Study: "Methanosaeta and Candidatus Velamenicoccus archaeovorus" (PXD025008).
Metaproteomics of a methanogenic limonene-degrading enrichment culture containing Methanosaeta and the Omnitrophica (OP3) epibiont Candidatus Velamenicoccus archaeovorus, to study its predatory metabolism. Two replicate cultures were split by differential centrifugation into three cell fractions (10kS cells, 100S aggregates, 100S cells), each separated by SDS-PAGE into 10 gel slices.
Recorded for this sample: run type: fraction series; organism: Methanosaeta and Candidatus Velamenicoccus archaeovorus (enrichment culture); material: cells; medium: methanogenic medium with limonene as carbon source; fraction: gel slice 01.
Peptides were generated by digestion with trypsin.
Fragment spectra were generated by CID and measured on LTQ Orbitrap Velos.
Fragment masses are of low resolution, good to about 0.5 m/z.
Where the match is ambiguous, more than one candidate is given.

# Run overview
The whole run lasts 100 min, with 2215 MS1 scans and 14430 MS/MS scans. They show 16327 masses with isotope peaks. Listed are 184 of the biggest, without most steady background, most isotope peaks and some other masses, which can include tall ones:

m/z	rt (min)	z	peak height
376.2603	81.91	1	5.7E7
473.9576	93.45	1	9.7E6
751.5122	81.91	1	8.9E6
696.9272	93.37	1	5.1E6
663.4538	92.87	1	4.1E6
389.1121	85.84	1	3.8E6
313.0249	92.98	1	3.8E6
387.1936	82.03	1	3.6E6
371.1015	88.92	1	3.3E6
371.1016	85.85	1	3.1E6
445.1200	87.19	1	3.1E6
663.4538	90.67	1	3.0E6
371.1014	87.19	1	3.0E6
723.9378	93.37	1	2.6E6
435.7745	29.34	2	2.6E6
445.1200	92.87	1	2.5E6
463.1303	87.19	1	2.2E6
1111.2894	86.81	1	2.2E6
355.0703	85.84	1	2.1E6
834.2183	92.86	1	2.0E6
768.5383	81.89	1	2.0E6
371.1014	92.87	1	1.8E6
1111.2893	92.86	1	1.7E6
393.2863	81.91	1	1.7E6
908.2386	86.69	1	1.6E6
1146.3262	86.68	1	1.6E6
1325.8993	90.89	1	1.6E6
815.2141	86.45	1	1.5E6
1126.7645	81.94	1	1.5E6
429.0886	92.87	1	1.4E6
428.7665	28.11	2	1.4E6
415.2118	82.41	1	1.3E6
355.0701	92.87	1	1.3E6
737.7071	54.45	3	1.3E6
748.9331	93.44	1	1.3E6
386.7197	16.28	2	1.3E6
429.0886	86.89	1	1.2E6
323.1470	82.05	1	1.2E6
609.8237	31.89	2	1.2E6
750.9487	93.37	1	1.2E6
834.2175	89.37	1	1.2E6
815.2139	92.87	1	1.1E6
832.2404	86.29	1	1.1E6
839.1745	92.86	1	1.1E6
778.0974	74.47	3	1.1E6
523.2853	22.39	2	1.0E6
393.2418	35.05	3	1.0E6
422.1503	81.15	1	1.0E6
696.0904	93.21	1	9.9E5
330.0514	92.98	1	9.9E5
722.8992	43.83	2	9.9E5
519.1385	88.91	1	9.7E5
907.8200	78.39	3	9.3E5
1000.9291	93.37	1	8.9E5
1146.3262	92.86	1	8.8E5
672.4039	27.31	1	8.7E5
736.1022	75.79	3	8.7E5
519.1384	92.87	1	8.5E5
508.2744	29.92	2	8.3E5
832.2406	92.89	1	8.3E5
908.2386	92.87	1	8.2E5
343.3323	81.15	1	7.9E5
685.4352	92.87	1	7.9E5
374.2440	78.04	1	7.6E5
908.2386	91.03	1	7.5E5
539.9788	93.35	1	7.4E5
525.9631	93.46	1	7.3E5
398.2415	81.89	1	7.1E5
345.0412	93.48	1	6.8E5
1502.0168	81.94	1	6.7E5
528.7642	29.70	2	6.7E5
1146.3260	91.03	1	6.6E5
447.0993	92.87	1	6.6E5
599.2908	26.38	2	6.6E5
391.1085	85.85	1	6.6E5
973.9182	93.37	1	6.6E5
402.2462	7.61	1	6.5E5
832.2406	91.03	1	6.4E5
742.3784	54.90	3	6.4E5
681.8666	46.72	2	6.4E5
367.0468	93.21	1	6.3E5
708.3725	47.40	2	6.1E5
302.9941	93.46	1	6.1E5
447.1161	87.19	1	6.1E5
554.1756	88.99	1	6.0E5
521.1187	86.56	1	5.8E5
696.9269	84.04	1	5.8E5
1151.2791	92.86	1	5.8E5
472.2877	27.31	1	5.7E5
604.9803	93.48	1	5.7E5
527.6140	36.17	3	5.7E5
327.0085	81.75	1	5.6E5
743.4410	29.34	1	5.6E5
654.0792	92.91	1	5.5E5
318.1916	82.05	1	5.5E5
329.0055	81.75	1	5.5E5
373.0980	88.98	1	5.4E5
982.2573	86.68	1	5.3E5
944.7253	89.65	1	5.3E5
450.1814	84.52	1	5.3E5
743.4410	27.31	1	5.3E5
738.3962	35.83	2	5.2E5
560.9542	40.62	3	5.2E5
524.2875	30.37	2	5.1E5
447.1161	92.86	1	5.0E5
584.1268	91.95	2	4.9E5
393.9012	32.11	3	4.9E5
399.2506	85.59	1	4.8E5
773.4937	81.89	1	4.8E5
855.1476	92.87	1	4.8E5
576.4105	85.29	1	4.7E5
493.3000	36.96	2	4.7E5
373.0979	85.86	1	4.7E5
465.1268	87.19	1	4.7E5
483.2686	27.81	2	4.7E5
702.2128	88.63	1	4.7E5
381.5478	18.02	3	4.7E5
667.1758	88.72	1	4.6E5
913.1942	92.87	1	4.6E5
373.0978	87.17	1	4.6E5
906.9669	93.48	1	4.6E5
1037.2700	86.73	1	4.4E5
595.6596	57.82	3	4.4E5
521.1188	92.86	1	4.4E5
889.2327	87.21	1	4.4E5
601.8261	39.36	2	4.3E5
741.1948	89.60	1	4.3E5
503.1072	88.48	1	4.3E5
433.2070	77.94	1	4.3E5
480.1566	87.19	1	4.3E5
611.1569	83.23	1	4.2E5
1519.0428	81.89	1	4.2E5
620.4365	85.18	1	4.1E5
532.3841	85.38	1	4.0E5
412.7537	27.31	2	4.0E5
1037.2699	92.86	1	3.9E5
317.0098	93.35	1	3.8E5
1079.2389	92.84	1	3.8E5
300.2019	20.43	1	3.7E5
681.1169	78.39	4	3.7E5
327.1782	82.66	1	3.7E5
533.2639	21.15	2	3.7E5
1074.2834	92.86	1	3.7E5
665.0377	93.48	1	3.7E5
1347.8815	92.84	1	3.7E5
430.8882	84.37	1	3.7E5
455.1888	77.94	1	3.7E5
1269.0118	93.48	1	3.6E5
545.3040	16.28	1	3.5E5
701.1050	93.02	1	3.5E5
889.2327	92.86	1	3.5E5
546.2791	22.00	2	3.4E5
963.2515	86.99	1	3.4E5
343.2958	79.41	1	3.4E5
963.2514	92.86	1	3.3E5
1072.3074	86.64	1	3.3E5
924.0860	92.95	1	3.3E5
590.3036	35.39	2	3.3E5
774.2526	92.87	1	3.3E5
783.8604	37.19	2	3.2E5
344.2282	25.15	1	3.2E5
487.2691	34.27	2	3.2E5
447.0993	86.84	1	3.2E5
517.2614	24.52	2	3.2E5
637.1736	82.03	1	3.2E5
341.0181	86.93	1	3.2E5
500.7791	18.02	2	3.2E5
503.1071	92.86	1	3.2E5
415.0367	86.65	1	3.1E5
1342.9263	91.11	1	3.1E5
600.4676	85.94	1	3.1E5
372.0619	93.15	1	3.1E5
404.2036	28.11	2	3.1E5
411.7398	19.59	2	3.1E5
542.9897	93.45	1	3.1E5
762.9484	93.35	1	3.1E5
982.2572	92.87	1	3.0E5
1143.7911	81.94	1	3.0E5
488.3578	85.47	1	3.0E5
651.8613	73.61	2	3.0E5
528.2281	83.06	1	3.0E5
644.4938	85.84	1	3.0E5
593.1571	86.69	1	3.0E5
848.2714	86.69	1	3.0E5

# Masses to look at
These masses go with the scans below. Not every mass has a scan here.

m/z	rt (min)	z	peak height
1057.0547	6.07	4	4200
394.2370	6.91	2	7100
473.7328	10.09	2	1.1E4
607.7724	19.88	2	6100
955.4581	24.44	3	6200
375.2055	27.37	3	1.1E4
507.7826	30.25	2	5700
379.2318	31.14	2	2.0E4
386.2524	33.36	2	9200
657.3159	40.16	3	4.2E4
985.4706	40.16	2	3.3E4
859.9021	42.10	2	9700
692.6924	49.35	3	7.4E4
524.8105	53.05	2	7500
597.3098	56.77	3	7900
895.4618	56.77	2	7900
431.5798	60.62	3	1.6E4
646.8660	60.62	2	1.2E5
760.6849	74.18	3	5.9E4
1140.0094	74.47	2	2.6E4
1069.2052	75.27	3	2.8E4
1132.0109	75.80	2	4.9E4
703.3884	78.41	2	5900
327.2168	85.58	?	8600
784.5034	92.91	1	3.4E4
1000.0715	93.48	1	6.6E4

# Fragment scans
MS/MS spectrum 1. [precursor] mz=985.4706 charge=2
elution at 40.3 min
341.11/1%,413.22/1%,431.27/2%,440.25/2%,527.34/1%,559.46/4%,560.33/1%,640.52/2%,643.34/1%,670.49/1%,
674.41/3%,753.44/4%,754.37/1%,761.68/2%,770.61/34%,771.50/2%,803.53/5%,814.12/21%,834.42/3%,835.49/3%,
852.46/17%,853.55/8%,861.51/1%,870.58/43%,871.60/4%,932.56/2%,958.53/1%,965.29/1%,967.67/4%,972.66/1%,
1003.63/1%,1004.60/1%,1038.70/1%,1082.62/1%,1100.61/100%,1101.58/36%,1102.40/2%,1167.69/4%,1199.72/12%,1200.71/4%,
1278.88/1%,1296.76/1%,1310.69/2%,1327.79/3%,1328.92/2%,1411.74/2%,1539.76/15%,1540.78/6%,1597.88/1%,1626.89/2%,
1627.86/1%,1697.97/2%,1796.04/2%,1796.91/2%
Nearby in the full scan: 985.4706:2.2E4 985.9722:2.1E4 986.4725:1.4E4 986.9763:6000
Best match: TELSPDQVPAEEDGEVVR (high)
Ions assigned: 559.46 [y5+], 674.41 [y6+], 803.53 [y7+], 932.56 [y8+], 1100.61 [y10+], 1199.72 [y11+], 1327.79 [y12+], 1539.76 [y14+], 770.61 [y14++], 814.12 [y15++], 771.50 [b7+], 870.58 [b8+], 967.67 [b9+], 1167.69 [b11+], 1296.76 [b12+], 1411.74 [b13+], 1310.69 [y12-NH3+], 753.44 [b7-H2O+], 852.46 [b8-H2O+], 560.33 [y5+ M+1], 871.60 [b8+ M+1], 1101.58 [y10+ M+1], 1200.71 [y11+ M+1], 1328.92 [y12+ M+1], 1540.78 [y14+ M+1]

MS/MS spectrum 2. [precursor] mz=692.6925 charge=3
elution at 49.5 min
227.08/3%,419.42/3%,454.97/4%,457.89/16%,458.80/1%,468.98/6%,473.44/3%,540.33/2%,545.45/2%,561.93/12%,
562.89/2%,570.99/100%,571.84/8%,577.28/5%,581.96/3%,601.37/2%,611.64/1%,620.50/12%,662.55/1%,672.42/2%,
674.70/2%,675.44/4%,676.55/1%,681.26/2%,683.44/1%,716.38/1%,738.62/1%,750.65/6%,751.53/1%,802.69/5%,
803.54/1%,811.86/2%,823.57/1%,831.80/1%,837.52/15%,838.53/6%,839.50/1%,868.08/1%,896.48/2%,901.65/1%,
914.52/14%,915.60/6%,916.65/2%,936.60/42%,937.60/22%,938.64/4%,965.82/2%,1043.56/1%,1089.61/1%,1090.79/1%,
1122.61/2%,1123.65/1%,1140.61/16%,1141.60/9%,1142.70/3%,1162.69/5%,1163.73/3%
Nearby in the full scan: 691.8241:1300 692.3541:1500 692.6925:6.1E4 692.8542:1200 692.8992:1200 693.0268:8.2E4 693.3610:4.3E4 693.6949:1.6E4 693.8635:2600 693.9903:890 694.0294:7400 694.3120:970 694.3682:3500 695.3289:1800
Best match: DKVAYIFVPEPTDQPTQK (high)
Ions assigned: 473.44 [y4+], 601.37 [y5+], 914.52 [y8+], 457.89 [y8++], 1043.56 [y9+], 1140.61 [y10+], 570.99 [y10++], 620.50 [y11++], 750.65 [y13++], 577.28 [b5+], 837.52 [b7+], 419.42 [b7++], 936.60 [b8+], 468.98 [b8++], 1162.69 [b10+], 581.96 [b10++], 802.69 [b14++], 1122.61 [y10-H2O+], 561.93 [y10-H2O++], 227.08 [b2-NH3+], 838.53 [b7+ M+1], 915.60 [y8+ M+1], 937.60 [b8+ M+1], 1123.65 [y10-H2O+ M+1], 1141.60 [y10+ M+1], 1163.73 [b10+ M+1]

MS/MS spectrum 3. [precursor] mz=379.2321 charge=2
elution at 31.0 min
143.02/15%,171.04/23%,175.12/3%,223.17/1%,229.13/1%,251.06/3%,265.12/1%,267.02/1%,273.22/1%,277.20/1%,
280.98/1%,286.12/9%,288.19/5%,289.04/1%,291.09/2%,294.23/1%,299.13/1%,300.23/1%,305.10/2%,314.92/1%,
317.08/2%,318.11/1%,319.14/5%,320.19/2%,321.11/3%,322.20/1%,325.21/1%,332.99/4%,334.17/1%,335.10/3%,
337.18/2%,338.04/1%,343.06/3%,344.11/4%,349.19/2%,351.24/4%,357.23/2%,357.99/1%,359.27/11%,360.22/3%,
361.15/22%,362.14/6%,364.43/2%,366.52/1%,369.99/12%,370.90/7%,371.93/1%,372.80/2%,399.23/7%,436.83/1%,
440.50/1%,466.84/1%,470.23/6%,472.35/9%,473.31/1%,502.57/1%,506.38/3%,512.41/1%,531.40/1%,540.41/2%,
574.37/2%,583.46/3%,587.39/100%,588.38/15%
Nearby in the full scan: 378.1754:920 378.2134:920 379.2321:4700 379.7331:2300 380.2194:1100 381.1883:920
Best match: AVDLALR (high)
Ions assigned: 175.12 [y1+], 288.19 [y2+], 359.27 [y3+], 472.35 [y4+], 587.39 [y5+], 171.04 [b2+], 286.12 [b3+], 399.23 [b4+], 470.23 [b5+], 583.46 [b6+], 143.02 [a2+], 369.99 [precursor-H2O++], 360.22 [y3+ M+1], 473.31 [y4+ M+1], 588.38 [y5+ M+1]

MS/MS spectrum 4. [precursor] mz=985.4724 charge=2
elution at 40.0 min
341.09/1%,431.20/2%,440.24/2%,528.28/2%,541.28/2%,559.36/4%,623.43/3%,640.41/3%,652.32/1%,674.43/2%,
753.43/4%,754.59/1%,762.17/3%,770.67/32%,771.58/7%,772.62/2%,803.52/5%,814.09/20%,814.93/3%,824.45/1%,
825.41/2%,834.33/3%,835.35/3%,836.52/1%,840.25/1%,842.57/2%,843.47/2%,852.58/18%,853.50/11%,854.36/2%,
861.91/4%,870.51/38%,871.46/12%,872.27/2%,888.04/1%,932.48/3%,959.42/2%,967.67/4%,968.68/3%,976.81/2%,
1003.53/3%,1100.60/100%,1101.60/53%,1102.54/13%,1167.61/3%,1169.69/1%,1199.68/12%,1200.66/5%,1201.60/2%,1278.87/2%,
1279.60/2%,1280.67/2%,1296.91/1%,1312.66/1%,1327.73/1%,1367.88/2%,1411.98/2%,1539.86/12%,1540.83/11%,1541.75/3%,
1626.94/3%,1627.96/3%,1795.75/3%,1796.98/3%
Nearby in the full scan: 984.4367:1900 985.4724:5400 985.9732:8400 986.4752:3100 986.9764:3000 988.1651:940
The same precursor as scan 1 and at about the same time. Shared peaks include scan 1's y6+, y7+, y8+, y10+, y11+, y14+, y14++ and y15++.
Best match: TELSPDQVPAEEDGEVVR (high)
Ions assigned: 559.36 [y5+], 674.43 [y6+], 803.52 [y7+], 932.48 [y8+], 1003.53 [y9+], 1100.60 [y10+], 1199.68 [y11+], 1539.86 [y14+], 770.67 [y14++], 1626.94 [y15+], 814.09 [y15++], 870.51 [b8+], 967.67 [b9+], 1167.61 [b11+], 753.43 [b7-H2O+], 852.58 [b8-H2O+], 842.57 [a8+], 754.59 [b7-H2O+ M+1], 871.46 [b8+ M+1], 968.68 [b9+ M+1], 1101.60 [y10+ M+1], 1200.66 [y11+ M+1], 1540.83 [y14+ M+1], 1627.96 [y15+ M+1]

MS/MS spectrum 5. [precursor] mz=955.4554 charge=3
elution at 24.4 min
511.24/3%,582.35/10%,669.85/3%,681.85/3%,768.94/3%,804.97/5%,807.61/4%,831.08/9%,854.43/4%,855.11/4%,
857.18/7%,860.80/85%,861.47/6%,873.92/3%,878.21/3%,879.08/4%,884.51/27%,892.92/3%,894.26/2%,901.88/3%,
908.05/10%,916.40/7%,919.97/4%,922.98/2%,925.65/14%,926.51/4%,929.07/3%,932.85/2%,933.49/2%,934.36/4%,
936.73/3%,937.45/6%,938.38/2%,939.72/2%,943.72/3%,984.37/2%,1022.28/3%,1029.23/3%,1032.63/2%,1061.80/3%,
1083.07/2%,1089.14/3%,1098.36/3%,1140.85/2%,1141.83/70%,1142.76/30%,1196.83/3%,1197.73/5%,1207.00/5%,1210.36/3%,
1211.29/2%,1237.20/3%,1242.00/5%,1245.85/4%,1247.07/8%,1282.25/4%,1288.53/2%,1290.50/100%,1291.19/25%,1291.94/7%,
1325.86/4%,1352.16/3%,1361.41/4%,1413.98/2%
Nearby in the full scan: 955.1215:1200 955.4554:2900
Best match: AAAAPAEPQPQPQEDAKEKTPETTSEAA via the M+1 peak (fairly high)
Ions assigned: 1029.23 [y19++], 1141.83 [y21++], 1290.50 [y24++], 860.80 [y24+++], 1325.86 [y25++], 884.51 [y25+++], 1361.41 [y26++], 582.35 [b7+], 1032.63 [b11+], 908.05 [y26+++ or y17-NH3++], 925.65 [b27+++ or y27-H2O+++]

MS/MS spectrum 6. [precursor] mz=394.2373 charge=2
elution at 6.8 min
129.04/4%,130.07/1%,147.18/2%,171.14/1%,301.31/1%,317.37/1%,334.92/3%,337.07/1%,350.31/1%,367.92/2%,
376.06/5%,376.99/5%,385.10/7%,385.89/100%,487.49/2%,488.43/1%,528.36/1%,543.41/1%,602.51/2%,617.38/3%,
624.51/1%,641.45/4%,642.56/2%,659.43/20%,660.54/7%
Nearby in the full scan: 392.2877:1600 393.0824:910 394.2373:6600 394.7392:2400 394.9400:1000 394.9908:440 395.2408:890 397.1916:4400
Best match: KGDAVGIK (high)
Ions assigned: 147.18 [y1+], 317.37 [y3+], 487.49 [y5+], 659.43 [y7+], 528.36 [b6+], 660.54 [y7+ M+1]

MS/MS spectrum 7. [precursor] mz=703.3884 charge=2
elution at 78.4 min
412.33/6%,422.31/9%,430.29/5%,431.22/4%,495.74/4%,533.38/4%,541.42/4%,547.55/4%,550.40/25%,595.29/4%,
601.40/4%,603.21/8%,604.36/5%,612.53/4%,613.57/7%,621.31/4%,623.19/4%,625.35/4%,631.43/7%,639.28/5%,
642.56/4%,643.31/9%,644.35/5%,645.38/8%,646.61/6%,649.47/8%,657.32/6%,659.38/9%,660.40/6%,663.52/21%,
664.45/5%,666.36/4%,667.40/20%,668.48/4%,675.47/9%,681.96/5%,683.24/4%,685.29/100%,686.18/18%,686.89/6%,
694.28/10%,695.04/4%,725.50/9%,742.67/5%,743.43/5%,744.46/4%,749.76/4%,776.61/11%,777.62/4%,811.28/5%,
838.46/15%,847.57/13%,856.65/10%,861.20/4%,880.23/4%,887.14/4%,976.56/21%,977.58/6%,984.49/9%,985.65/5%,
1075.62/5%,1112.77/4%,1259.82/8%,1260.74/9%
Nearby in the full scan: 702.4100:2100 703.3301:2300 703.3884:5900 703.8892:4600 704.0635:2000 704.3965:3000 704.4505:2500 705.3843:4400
Best match: ASATVEALIQQFK (high)
Ions assigned: 422.31 [y3+], 550.40 [y4+], 663.52 [y5+], 776.61 [y6+], 847.57 [y7+], 976.56 [y8+], 1075.62 [y9+], 430.29 [b5+], 743.43 [b8+], 856.65 [b9+], 984.49 [b10+], 1112.77 [b11+], 1259.82 [b12+], 533.38 [y4-NH3+], 645.38 [y5-H2O+], 412.33 [b5-H2O+], 541.42 [b6-H2O+], 725.50 [b8-H2O+], 694.28 [precursor-H2O++], 664.45 [y5+ M+1], 777.62 [y6+ M+1], 977.58 [y8+ M+1], 985.65 [b10+ M+1]

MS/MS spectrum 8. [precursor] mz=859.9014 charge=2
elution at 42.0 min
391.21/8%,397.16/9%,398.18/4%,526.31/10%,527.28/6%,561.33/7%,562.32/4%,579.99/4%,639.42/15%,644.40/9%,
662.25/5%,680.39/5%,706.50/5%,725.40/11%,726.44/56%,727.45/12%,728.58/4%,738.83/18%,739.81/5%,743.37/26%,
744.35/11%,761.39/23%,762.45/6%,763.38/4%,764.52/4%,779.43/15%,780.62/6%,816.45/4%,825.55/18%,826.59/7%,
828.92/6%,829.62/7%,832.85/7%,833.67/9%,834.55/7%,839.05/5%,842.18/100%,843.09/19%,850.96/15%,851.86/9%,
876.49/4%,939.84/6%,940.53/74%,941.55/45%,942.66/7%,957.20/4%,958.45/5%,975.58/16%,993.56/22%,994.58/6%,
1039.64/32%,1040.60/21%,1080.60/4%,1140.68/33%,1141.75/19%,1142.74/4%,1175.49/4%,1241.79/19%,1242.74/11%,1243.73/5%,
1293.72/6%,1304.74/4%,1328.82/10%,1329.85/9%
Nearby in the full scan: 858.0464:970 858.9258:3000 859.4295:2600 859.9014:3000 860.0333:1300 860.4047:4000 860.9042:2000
Best match: SSDTSTTVDVSLESYK (high)
Ions assigned: 397.16 [y3+], 526.31 [y4+], 639.42 [y5+], 726.44 [y6+], 825.55 [y7+], 940.53 [y8+], 1039.64 [y9+], 1140.68 [y10+], 1241.79 [y11+], 1328.82 [y12+], 816.45 [y15++], 391.21 [b4+], 680.39 [b7+], 779.43 [b8+], 993.56 [b10+], 1080.60 [b11+], 561.33 [b6-H2O+], 761.39 [b8-H2O+], 876.49 [b9-H2O+], 975.58 [b10-H2O+], 1304.74 [b13-H2O+], 850.96 [precursor-H2O++], 727.45 [y6+ M+1], 780.62 [b8+ M+1], 826.59 [y7+ M+1], 941.55 [y8+ M+1], 994.58 [b10+ M+1], 1040.60 [y9+ M+1], 1141.75 [y10+ M+1], 1242.74 [y11+ M+1], 1329.85 [y12+ M+1]

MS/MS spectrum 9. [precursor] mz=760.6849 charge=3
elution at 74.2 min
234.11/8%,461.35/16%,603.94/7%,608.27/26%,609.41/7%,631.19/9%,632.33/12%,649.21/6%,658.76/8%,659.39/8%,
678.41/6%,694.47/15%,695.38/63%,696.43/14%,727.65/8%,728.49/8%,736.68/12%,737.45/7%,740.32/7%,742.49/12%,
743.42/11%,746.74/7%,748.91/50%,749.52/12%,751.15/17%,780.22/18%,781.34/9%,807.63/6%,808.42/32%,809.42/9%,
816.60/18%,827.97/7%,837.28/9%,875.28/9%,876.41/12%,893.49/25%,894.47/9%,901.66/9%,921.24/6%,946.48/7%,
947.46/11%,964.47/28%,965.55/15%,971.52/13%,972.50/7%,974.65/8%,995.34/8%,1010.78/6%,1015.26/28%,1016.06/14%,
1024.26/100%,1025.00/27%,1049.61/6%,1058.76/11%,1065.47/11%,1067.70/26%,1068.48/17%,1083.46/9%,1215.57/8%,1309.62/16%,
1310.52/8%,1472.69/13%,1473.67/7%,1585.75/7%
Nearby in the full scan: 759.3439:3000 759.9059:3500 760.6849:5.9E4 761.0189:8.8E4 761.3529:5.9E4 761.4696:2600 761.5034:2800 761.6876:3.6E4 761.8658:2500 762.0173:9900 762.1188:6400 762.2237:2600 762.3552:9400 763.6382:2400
Best match: QYEDLMLATDEYLSM(ox)QVSK (high)
Ions assigned: 234.11 [y2+], 461.35 [y4+], 695.38 [y6+], 808.42 [y7+], 971.52 [y8+], 1215.57 [y10+], 658.76 [y11++], 694.47 [y12++], 751.15 [y13++], 816.60 [y14++], 995.34 [y17++], 649.21 [b5+], 780.22 [b6+], 893.49 [b7+], 964.47 [b8+], 1065.47 [b9+], 1309.62 [b11+], 1472.69 [b12+], 736.68 [b12++], 1585.75 [b13+], 837.28 [b14++], 974.65 [b16++], 1024.26 [b17++], 678.41 [y6-NH3+], 807.63 [y14-H2O++], 632.33 [b5-NH3+], 876.41 [b7-NH3+], 946.48 [b8-H2O+], 947.46 [b8-NH3+], 827.97 [b14-H2O++], 901.66 [b15-H2O++], 1015.26 [b17-H2O++], 1058.76 [b18-H2O++], 608.27 [y5+ or y10++], 1067.70 [b18++ or y18-H2O++], 696.43 [y6+ M+1], 781.34 [b6+ M+1], 809.42 [y7+ M+1], 894.47 [b7+ M+1], 965.55 [b8+ M+1], 972.50 [y8+ M+1], 1310.52 [b11+ M+1], 1473.67 [b12+ M+1]

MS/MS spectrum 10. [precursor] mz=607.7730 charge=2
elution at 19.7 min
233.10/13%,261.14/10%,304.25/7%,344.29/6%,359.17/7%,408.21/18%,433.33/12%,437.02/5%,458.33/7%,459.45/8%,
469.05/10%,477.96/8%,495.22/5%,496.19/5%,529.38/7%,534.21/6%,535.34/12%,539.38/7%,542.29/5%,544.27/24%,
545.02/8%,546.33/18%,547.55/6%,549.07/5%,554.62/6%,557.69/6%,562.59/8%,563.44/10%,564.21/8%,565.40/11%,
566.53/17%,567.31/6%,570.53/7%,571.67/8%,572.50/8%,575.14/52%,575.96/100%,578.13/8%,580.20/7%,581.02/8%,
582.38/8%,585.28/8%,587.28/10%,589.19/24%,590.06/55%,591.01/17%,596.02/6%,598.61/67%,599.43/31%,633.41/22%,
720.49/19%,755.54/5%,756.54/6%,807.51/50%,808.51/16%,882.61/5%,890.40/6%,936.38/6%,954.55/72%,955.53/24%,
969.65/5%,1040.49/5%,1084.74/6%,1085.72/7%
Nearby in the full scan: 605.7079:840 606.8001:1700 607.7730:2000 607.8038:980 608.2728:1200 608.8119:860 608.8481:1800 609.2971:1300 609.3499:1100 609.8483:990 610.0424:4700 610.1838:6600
Best match: M(ox)IM(ox)SSSLEER (high)
Ions assigned: 304.25 [y2+], 433.33 [y3+], 546.33 [y4+], 633.41 [y5+], 720.49 [y6+], 807.51 [y7+], 954.55 [y8+], 477.96 [y8++], 261.14 [b2+], 408.21 [b3+], 495.22 [b4+], 582.38 [b5+], 1040.49 [b9+], 529.38 [y4-NH3+], 469.05 [y8-H2O++], 233.10 [a2+], 598.61 [precursor-H2O++], 808.51 [y7+ M+1], 955.53 [y8+ M+1]

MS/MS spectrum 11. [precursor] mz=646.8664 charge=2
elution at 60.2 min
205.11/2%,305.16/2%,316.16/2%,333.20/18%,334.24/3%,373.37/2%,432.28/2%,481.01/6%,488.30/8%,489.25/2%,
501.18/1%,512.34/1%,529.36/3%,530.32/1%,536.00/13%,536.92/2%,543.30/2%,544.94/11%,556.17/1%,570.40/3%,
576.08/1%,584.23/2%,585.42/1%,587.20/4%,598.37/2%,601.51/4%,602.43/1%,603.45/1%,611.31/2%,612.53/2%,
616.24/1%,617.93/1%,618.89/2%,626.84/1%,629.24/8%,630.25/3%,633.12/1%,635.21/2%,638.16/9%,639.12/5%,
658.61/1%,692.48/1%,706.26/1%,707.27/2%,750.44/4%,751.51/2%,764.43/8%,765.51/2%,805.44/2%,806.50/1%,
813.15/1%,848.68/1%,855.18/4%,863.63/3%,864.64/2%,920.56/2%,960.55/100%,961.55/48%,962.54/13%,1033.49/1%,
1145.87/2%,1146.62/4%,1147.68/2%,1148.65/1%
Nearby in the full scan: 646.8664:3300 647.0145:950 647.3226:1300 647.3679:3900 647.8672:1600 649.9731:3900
Best match: FGQPVYIDILK (high)
Ions assigned: 488.30 [y4+], 601.51 [y5+], 764.43 [y6+], 863.63 [y7+], 960.55 [y8+], 481.01 [y8++], 544.94 [y9++], 205.11 [b2+], 333.20 [b3+], 529.36 [b5+], 805.44 [b7+], 1146.62 [b10+], 536.00 [y9-H2O++], 638.16 [precursor-H2O++], 489.25 [y4+ M+1], 530.32 [b5+ M+1], 602.43 [y5+ M+1], 765.51 [y6+ M+1], 806.50 [b7+ M+1], 864.64 [y7+ M+1], 961.55 [y8+ M+1], 1147.68 [b10+ M+1]

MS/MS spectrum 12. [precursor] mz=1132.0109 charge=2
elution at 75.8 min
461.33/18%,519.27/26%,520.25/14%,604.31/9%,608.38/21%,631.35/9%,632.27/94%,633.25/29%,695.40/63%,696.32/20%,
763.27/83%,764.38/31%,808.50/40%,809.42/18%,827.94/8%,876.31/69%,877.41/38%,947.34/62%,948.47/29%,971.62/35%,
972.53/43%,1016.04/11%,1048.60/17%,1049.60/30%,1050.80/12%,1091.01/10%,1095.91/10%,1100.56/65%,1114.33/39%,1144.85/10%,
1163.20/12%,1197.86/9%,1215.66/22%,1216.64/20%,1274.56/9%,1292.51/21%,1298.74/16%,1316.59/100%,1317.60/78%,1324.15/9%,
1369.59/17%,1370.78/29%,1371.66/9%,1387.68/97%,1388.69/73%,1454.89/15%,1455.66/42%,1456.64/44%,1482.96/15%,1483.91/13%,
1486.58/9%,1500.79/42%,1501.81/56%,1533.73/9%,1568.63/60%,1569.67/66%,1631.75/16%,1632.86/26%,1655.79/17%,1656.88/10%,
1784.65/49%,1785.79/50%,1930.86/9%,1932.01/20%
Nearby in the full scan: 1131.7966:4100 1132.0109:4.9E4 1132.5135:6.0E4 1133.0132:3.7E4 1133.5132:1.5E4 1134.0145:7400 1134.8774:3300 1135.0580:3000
Relative to scan 9, this peptide measures about 17.03 Da lighter. Recurring here: scan 9's y4+, y6+, y7+, y8+ and y10+. Moved by the same mass: that scan's b5+ to 632.27, b6+ to 763.27, b7+ to 876.31, b8+ to 947.34, b9+ to 1048.60.
Best match: (pyro)-QYEDLMLATDEYLSM(ox)QVSK (high)
Ions assigned: 461.33 [y4+], 608.38 [y5+], 695.40 [y6+], 808.50 [y7+], 971.62 [y8+], 1100.56 [y9+], 1215.66 [y10+], 1316.59 [y11+], 1387.68 [y12+], 1500.79 [y13+], 1631.75 [y14+], 519.27 [b4+], 632.27 [b5+], 763.27 [b6+], 876.31 [b7+], 947.34 [b8+], 1048.60 [b9+], 1292.51 [b11+], 1455.66 [b12+], 1568.63 [b13+], 1655.79 [b14+], 1930.86 [b16+], 1369.59 [y12-H2O+], 1274.56 [b11-H2O+], 604.31 [a5+], 633.25 [b5+ M+1], 696.32 [y6+ M+1], 764.38 [b6+ M+1], 809.42 [y7+ M+1], 877.41 [b7+ M+1], 948.47 [b8+ M+1], 1216.64 [y10+ M+1], 1317.60 [y11+ M+1], 1388.69 [y12+ M+1], 1456.64 [b12+ M+1], 1569.67 [b13+ M+1], 1656.88 [b14+ M+1]

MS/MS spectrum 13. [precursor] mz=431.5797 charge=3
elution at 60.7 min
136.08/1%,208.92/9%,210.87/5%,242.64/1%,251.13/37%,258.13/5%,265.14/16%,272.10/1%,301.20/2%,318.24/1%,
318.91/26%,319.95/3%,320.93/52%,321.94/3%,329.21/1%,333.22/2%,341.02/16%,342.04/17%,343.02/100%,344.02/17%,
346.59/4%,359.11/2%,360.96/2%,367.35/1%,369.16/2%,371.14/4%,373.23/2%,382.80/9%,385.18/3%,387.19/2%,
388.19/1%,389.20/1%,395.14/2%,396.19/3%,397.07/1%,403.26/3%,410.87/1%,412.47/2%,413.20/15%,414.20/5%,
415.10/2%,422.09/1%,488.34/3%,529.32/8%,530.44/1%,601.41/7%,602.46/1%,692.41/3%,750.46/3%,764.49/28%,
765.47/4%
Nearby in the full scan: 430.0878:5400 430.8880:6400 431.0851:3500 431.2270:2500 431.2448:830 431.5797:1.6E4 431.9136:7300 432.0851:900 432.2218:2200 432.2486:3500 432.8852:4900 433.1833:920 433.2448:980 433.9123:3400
The same neutral mass as scan 11, in a different charge state. Shared peaks include that scan's b3+, b5+, y4+, y5+ and y6+.
Best match: FGQPVYIDILK (fairly high)
Ions assigned: 488.34 [y4+], 601.41 [y5+], 764.49 [y6+], 382.80 [y6++], 333.22 [b3+], 529.32 [b5+], 265.14 [b5++], 692.41 [b6+], 403.26 [b7++], 413.20 [b4-NH3+], 414.20 [b4-NH3+ M+1], 530.44 [b5+ M+1], 602.46 [y5+ M+1], 765.47 [y6+ M+1]

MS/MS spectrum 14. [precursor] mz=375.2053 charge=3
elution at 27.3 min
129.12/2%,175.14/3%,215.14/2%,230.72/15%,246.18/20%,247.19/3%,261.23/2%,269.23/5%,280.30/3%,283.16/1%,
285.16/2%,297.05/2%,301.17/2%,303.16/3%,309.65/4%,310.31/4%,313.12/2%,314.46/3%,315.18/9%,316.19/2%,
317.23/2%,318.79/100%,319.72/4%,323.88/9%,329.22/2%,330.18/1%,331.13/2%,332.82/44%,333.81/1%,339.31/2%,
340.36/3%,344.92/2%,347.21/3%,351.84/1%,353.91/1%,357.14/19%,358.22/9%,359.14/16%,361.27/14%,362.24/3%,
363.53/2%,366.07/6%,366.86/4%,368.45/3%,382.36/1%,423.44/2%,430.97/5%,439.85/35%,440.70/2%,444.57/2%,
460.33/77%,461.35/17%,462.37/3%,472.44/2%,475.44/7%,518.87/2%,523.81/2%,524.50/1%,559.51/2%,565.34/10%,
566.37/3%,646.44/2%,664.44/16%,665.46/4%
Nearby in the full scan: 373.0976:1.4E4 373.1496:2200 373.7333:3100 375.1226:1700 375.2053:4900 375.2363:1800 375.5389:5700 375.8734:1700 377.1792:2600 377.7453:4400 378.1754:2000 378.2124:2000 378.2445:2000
Best match: SSKDFVVDVK (high)
Ions assigned: 246.18 [y2+], 361.27 [y3+], 460.33 [y4+], 230.72 [y4++], 559.51 [y5+], 280.30 [y5++], 475.44 [y8++], 518.87 [y9++], 175.14 [b2+], 303.16 [b3+], 565.34 [b5+], 664.44 [b6+], 332.82 [b6++], 439.85 [b8++], 323.88 [b6-H2O++], 362.24 [y3+ M+1], 461.35 [y4+ M+1], 566.37 [b5+ M+1], 665.46 [b6+ M+1]

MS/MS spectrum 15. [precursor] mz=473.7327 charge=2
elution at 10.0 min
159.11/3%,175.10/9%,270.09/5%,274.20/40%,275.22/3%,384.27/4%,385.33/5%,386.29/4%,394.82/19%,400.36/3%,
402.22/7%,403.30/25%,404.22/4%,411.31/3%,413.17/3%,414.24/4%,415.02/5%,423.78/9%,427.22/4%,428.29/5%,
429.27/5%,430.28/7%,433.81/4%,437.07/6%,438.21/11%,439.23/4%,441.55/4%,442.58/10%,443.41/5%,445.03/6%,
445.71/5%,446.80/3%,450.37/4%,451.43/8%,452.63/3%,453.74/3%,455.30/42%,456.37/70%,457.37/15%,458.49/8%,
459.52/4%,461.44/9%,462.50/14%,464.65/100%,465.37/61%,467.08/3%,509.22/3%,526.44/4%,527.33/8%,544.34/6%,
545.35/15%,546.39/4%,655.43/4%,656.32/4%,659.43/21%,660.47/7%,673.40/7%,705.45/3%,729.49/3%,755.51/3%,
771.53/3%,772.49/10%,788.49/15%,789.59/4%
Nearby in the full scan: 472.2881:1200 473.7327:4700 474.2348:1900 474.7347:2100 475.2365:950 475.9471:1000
Best match: no confident match

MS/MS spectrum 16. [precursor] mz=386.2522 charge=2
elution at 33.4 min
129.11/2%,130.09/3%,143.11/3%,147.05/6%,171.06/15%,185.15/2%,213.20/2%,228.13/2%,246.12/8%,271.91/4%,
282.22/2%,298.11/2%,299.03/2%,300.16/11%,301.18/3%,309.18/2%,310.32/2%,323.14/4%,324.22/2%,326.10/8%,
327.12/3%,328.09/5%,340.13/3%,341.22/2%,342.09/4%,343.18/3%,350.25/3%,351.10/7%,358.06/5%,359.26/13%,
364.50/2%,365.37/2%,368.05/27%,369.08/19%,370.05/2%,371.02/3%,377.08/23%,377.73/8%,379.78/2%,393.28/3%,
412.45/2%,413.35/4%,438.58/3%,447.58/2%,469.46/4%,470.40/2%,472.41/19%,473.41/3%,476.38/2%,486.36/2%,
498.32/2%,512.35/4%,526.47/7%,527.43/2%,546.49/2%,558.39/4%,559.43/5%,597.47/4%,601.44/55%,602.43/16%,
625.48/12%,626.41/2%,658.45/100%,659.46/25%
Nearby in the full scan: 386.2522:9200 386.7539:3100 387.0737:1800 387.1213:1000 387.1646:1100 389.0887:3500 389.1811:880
Best match: LGEILVK (high)
Ions assigned: 147.05 [y1+], 246.12 [y2+], 359.26 [y3+], 472.41 [y4+], 601.44 [y5+], 658.45 [y6+], 171.06 [b2+], 300.16 [b3+], 413.35 [b4+], 526.47 [b5+], 625.48 [b6+], 129.11 [y1-H2O+], 130.09 [y1-NH3+], 282.22 [b3-H2O+], 143.11 [a2+], 377.08 [precursor-H2O++], 473.41 [y4+ M+1], 527.43 [b5+ M+1], 602.43 [y5+ M+1], 626.41 [b6+ M+1], 659.46 [y6+ M+1]

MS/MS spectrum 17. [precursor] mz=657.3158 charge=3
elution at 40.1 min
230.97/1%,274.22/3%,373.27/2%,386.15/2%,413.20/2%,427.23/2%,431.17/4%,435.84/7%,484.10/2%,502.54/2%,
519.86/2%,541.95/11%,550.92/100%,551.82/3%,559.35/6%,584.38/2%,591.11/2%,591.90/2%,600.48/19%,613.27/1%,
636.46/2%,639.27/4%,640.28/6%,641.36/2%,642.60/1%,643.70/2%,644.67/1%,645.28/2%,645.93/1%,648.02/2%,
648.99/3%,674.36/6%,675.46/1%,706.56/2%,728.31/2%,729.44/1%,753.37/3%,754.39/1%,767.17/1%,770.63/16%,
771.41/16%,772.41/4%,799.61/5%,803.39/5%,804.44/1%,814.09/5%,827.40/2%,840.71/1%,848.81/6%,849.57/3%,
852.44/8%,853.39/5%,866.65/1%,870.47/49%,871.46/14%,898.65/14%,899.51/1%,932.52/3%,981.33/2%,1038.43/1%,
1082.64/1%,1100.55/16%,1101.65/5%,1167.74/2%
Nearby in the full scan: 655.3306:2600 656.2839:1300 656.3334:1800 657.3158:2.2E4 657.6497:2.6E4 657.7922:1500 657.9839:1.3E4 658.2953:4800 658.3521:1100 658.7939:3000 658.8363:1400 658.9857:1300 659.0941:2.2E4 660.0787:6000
Same neutral mass as scan 1, in a different charge state and at about the same time. Shared peaks include that scan's b7+, y5+, y6+, y7+, y8+, y10+, y14++ and y15++.
Best match: TELSPDQVPAEEDGEVVR (high)
Ions assigned: 274.22 [y2+], 373.27 [y3+], 559.35 [y5+], 674.36 [y6+], 803.39 [y7+], 932.52 [y8+], 1100.55 [y10+], 550.92 [y10++], 600.48 [y11++], 770.63 [y14++], 814.09 [y15++], 431.17 [b4+], 771.41 [b7+], 584.38 [b11++], 648.99 [b12++], 799.61 [b15++], 848.81 [b16++], 898.65 [b17++], 541.95 [y10-H2O++], 413.20 [b4-H2O+], 753.37 [b7-H2O+], 852.44 [b8-H2O+], 870.47 [b8+ or y16++], 675.46 [y6+ M+1], 754.39 [b7-H2O+ M+1], 772.41 [b7+ M+1], 804.44 [y7+ M+1], 1101.65 [y10+ M+1]

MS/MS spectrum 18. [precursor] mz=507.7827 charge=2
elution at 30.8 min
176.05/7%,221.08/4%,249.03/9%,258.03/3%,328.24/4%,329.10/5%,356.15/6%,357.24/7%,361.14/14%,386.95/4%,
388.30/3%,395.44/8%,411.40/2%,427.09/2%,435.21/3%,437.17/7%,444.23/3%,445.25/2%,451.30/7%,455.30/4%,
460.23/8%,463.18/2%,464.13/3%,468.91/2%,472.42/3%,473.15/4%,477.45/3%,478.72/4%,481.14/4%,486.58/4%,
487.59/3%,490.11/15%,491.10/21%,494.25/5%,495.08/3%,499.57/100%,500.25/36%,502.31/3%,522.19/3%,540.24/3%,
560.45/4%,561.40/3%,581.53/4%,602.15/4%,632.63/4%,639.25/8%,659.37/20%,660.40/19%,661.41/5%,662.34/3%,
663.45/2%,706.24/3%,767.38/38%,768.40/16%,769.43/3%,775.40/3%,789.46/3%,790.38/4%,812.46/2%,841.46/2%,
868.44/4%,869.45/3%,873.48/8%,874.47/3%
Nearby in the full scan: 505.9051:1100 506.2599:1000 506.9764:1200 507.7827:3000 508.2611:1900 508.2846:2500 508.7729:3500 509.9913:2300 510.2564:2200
Best match: not identified

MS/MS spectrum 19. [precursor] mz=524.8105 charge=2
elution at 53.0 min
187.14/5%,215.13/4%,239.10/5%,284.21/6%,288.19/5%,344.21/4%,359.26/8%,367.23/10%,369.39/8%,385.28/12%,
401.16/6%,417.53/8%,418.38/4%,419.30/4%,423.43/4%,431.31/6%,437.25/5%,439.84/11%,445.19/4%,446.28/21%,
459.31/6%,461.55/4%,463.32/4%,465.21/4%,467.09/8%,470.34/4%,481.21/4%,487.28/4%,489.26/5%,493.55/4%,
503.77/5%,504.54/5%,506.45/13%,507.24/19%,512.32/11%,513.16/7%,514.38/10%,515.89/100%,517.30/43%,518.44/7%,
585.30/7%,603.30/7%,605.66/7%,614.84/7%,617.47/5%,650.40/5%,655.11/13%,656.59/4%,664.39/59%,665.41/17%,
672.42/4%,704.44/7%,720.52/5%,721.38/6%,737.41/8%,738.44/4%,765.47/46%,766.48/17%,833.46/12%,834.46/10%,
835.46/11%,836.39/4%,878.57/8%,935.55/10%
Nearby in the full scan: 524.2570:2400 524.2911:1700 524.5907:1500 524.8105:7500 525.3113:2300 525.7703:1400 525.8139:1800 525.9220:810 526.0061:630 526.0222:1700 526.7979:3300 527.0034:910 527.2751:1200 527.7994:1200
Best match: IGLTFASALR (high)
Ions assigned: 288.19 [y2+], 359.26 [y3+], 446.28 [y4+], 517.30 [y5+], 664.39 [y6+], 765.47 [y7+], 878.57 [y8+], 439.84 [y8++], 935.55 [y9+], 284.21 [b3+], 385.28 [b4+], 603.30 [b6+], 367.23 [b4-H2O+], 514.38 [b5-H2O+], 585.30 [b6-H2O+], 672.42 [b7-H2O+], 515.89 [precursor-H2O++], 518.44 [y5+ M+1], 665.41 [y6+ M+1], 766.48 [y7+ M+1]

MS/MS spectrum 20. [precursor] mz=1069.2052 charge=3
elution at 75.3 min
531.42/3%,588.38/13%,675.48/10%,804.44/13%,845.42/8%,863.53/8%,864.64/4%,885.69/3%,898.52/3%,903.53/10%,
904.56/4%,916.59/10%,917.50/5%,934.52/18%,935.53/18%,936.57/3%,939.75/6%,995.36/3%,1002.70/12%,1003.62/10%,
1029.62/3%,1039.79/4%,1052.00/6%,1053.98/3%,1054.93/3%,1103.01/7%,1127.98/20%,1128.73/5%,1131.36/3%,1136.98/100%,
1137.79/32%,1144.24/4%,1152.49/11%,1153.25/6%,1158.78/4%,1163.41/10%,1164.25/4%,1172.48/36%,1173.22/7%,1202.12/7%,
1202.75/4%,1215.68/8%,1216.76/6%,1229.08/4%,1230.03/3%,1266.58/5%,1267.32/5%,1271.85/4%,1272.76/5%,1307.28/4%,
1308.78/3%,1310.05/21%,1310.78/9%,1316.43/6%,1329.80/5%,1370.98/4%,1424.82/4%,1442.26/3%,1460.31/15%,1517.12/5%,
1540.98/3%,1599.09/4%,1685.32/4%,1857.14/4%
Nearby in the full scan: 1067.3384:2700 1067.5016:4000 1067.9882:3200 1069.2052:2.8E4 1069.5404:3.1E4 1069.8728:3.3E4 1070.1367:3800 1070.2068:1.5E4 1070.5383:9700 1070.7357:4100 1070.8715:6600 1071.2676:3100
Best match: DEAFLSSLAPNYGGNLDIIGGVVVESGDGALR (fairly high)
Ions assigned: 531.42 [y5+], 588.38 [y6+], 675.48 [y7+], 804.44 [y8+], 903.53 [y9+], 1002.70 [y10+], 1158.78 [y12+], 1215.68 [y13+], 1136.98 [y23++], 1172.48 [y24++], 863.53 [b8+], 934.52 [b9+], 1308.78 [b12+], 939.75 [b18++], 1152.49 [b23++], 1310.05 [b26++], 1310.78 [y14-H2O+], 1163.41 [y24-H2O++], 845.42 [b8-H2O+], 916.59 [b9-H2O+], 1127.98 [y23-H2O++ or y23-NH3++], 864.64 [b8+ M+1], 904.56 [y9+ M+1], 917.50 [b9-H2O+ M+1], 1003.62 [y10+ M+1], 1216.76 [y13+ M+1]

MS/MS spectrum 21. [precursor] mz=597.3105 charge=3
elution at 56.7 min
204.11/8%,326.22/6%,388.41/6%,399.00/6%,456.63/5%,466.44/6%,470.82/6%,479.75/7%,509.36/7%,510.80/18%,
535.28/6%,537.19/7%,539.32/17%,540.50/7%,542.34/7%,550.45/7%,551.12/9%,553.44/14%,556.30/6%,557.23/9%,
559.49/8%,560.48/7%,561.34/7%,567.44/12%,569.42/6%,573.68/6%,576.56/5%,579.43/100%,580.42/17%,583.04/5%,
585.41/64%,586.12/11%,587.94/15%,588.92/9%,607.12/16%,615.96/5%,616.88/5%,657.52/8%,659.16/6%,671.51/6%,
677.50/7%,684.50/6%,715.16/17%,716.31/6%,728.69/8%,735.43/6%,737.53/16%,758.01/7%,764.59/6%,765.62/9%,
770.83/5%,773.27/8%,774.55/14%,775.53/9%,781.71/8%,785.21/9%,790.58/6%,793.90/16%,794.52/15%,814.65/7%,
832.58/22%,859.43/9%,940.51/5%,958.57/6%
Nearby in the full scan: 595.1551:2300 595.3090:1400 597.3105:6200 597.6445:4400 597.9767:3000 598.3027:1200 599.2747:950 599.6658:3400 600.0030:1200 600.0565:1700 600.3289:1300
Best match: EITDTLDAVGNTTAAIGK (fairly high)
Ions assigned: 204.11 [y2+], 832.58 [y9+], 466.44 [y10++], 559.49 [y12++], 774.55 [y16++], 859.43 [b8+], 958.57 [b9+], 479.75 [b9++], 737.53 [b15++], 793.90 [b16++], 715.16 [y15-H2O++], 765.62 [y16-H2O++], 326.22 [b3-H2O+], 785.21 [b16-H2O++], 607.12 [b12-H2O++ or y13-H2O++], 657.52 [b13-H2O++ or y14-H2O++]

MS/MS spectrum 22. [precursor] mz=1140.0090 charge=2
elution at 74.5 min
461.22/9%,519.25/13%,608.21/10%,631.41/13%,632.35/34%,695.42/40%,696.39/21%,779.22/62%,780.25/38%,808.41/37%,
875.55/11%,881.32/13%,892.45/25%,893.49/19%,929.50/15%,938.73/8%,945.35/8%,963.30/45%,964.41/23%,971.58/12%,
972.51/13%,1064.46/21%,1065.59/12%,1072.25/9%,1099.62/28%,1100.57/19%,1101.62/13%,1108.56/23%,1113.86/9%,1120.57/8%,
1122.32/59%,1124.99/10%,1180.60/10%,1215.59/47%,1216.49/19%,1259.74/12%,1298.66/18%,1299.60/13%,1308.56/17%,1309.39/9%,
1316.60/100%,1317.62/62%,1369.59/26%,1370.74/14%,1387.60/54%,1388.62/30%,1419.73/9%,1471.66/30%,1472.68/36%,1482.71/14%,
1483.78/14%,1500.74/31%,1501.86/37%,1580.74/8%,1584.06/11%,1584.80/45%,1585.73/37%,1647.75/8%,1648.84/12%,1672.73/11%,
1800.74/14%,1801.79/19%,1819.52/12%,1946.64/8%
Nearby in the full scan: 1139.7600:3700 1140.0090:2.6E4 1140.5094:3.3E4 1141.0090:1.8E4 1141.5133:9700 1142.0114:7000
Compared with scan 12, this peptide measures about 16.00 Da heavier. Shared peaks include scan 12's y5+, y6+, y7+, y8+, y10+, y11+, y12+ and y13+. Moved by the same mass: scan 12's b6+ to 779.22, b7+ to 892.45, b8+ to 963.30, b9+ to 1064.46, b11+ to 1308.56.
Best match: (pyro)-QYEDLM(ox)LATDEYLSM(ox)QVSK (high)
Ions assigned: 461.22 [y4+], 608.21 [y5+], 695.42 [y6+], 808.41 [y7+], 971.58 [y8+], 1215.59 [y10+], 1316.60 [y11+], 1387.60 [y12+], 1500.74 [y13+], 1647.75 [y14+], 881.32 [y15++], 938.73 [y16++], 519.25 [b4+], 632.35 [b5+], 779.22 [b6+], 892.45 [b7+], 963.30 [b8+], 1064.46 [b9+], 1308.56 [b11+], 1471.66 [b12+], 1584.80 [b13+], 1946.64 [b16+], 1298.66 [y11-H2O+], 1369.59 [y12-H2O+], 1482.71 [y13-H2O+], 1483.78 [y13-NH3+], 875.55 [b7-NH3+], 945.35 [b8-H2O+], 1800.74 [b15-H2O+], 1801.79 [b15-NH3+], 696.39 [y6+ M+1], 780.25 [b6+ M+1], 964.41 [b8+ M+1], 1065.59 [b9+ M+1], 1216.49 [y10+ M+1], 1299.60 [y11-H2O+ M+1], 1309.39 [b11+ M+1], 1317.62 [y11+ M+1], 1370.74 [y12-H2O+ M+1], 1388.62 [y12+ M+1], 1501.86 [y13+ M+1], 1585.73 [b13+ M+1]

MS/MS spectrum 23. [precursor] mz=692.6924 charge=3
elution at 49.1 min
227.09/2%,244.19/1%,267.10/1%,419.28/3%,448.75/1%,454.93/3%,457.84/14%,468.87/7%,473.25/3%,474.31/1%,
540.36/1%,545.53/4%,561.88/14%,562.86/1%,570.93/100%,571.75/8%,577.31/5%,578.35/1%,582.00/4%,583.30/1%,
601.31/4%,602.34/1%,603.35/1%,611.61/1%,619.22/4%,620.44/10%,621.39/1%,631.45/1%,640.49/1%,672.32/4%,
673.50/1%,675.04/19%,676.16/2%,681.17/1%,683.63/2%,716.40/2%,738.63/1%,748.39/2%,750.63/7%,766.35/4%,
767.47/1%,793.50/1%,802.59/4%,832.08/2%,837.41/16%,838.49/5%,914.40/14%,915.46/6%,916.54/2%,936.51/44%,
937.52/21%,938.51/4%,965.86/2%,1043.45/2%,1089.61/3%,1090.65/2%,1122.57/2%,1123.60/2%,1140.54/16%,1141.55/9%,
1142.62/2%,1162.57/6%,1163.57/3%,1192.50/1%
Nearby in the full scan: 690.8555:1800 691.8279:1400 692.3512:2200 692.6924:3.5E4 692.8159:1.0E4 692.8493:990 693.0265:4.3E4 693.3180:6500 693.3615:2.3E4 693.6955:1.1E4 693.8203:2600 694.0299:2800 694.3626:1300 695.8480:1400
The same precursor as scan 2 and at about the same time. Recurring here: scan 2's y5+, y8+, y8++, y9+, y10+, y10++, y11++ and y13++.
Best match: DKVAYIFVPEPTDQPTQK (high)
Ions assigned: 473.25 [y4+], 601.31 [y5+], 914.40 [y8+], 457.84 [y8++], 1043.45 [y9+], 1140.54 [y10+], 570.93 [y10++], 620.44 [y11++], 750.63 [y13++], 577.31 [b5+], 837.41 [b7+], 419.28 [b7++], 936.51 [b8+], 468.87 [b8++], 1162.57 [b10+], 582.00 [b10++], 802.59 [b14++], 1122.57 [y10-H2O+], 561.88 [y10-H2O++], 474.31 [y4+ M+1], 578.35 [b5+ M+1], 602.34 [y5+ M+1], 838.49 [b7+ M+1], 915.46 [y8+ M+1], 937.52 [b8+ M+1], 1123.60 [y10-H2O+ M+1], 1141.55 [y10+ M+1], 1163.57 [b10+ M+1]

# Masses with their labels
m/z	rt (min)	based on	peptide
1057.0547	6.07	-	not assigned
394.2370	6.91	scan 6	KGDAVGIK
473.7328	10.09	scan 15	not assigned
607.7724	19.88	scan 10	M(ox)IM(ox)SSSLEER
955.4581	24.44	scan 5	AAAAPAEPQPQPQEDAKEKTPETTSEAA via the M+1 peak
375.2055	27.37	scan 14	SSKDFVVDVK
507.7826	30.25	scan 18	not assigned
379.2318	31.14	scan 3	AVDLALR
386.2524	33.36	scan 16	LGEILVK
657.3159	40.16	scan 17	TELSPDQVPAEEDGEVVR
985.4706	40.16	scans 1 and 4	TELSPDQVPAEEDGEVVR
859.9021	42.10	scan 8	SSDTSTTVDVSLESYK
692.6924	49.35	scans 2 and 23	DKVAYIFVPEPTDQPTQK
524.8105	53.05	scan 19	IGLTFASALR
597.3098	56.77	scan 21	EITDTLDAVGNTTAAIGK
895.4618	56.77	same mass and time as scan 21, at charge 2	EITDTLDAVGNTTAAIGK
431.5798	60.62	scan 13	FGQPVYIDILK
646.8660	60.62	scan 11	FGQPVYIDILK
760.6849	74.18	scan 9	QYEDLMLATDEYLSM(ox)QVSK
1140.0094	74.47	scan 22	(pyro)-QYEDLM(ox)LATDEYLSM(ox)QVSK
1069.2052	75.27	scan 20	DEAFLSSLAPNYGGNLDIIGGVVVESGDGALR
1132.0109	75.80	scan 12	(pyro)-QYEDLMLATDEYLSM(ox)QVSK
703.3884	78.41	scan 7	ASATVEALIQQFK
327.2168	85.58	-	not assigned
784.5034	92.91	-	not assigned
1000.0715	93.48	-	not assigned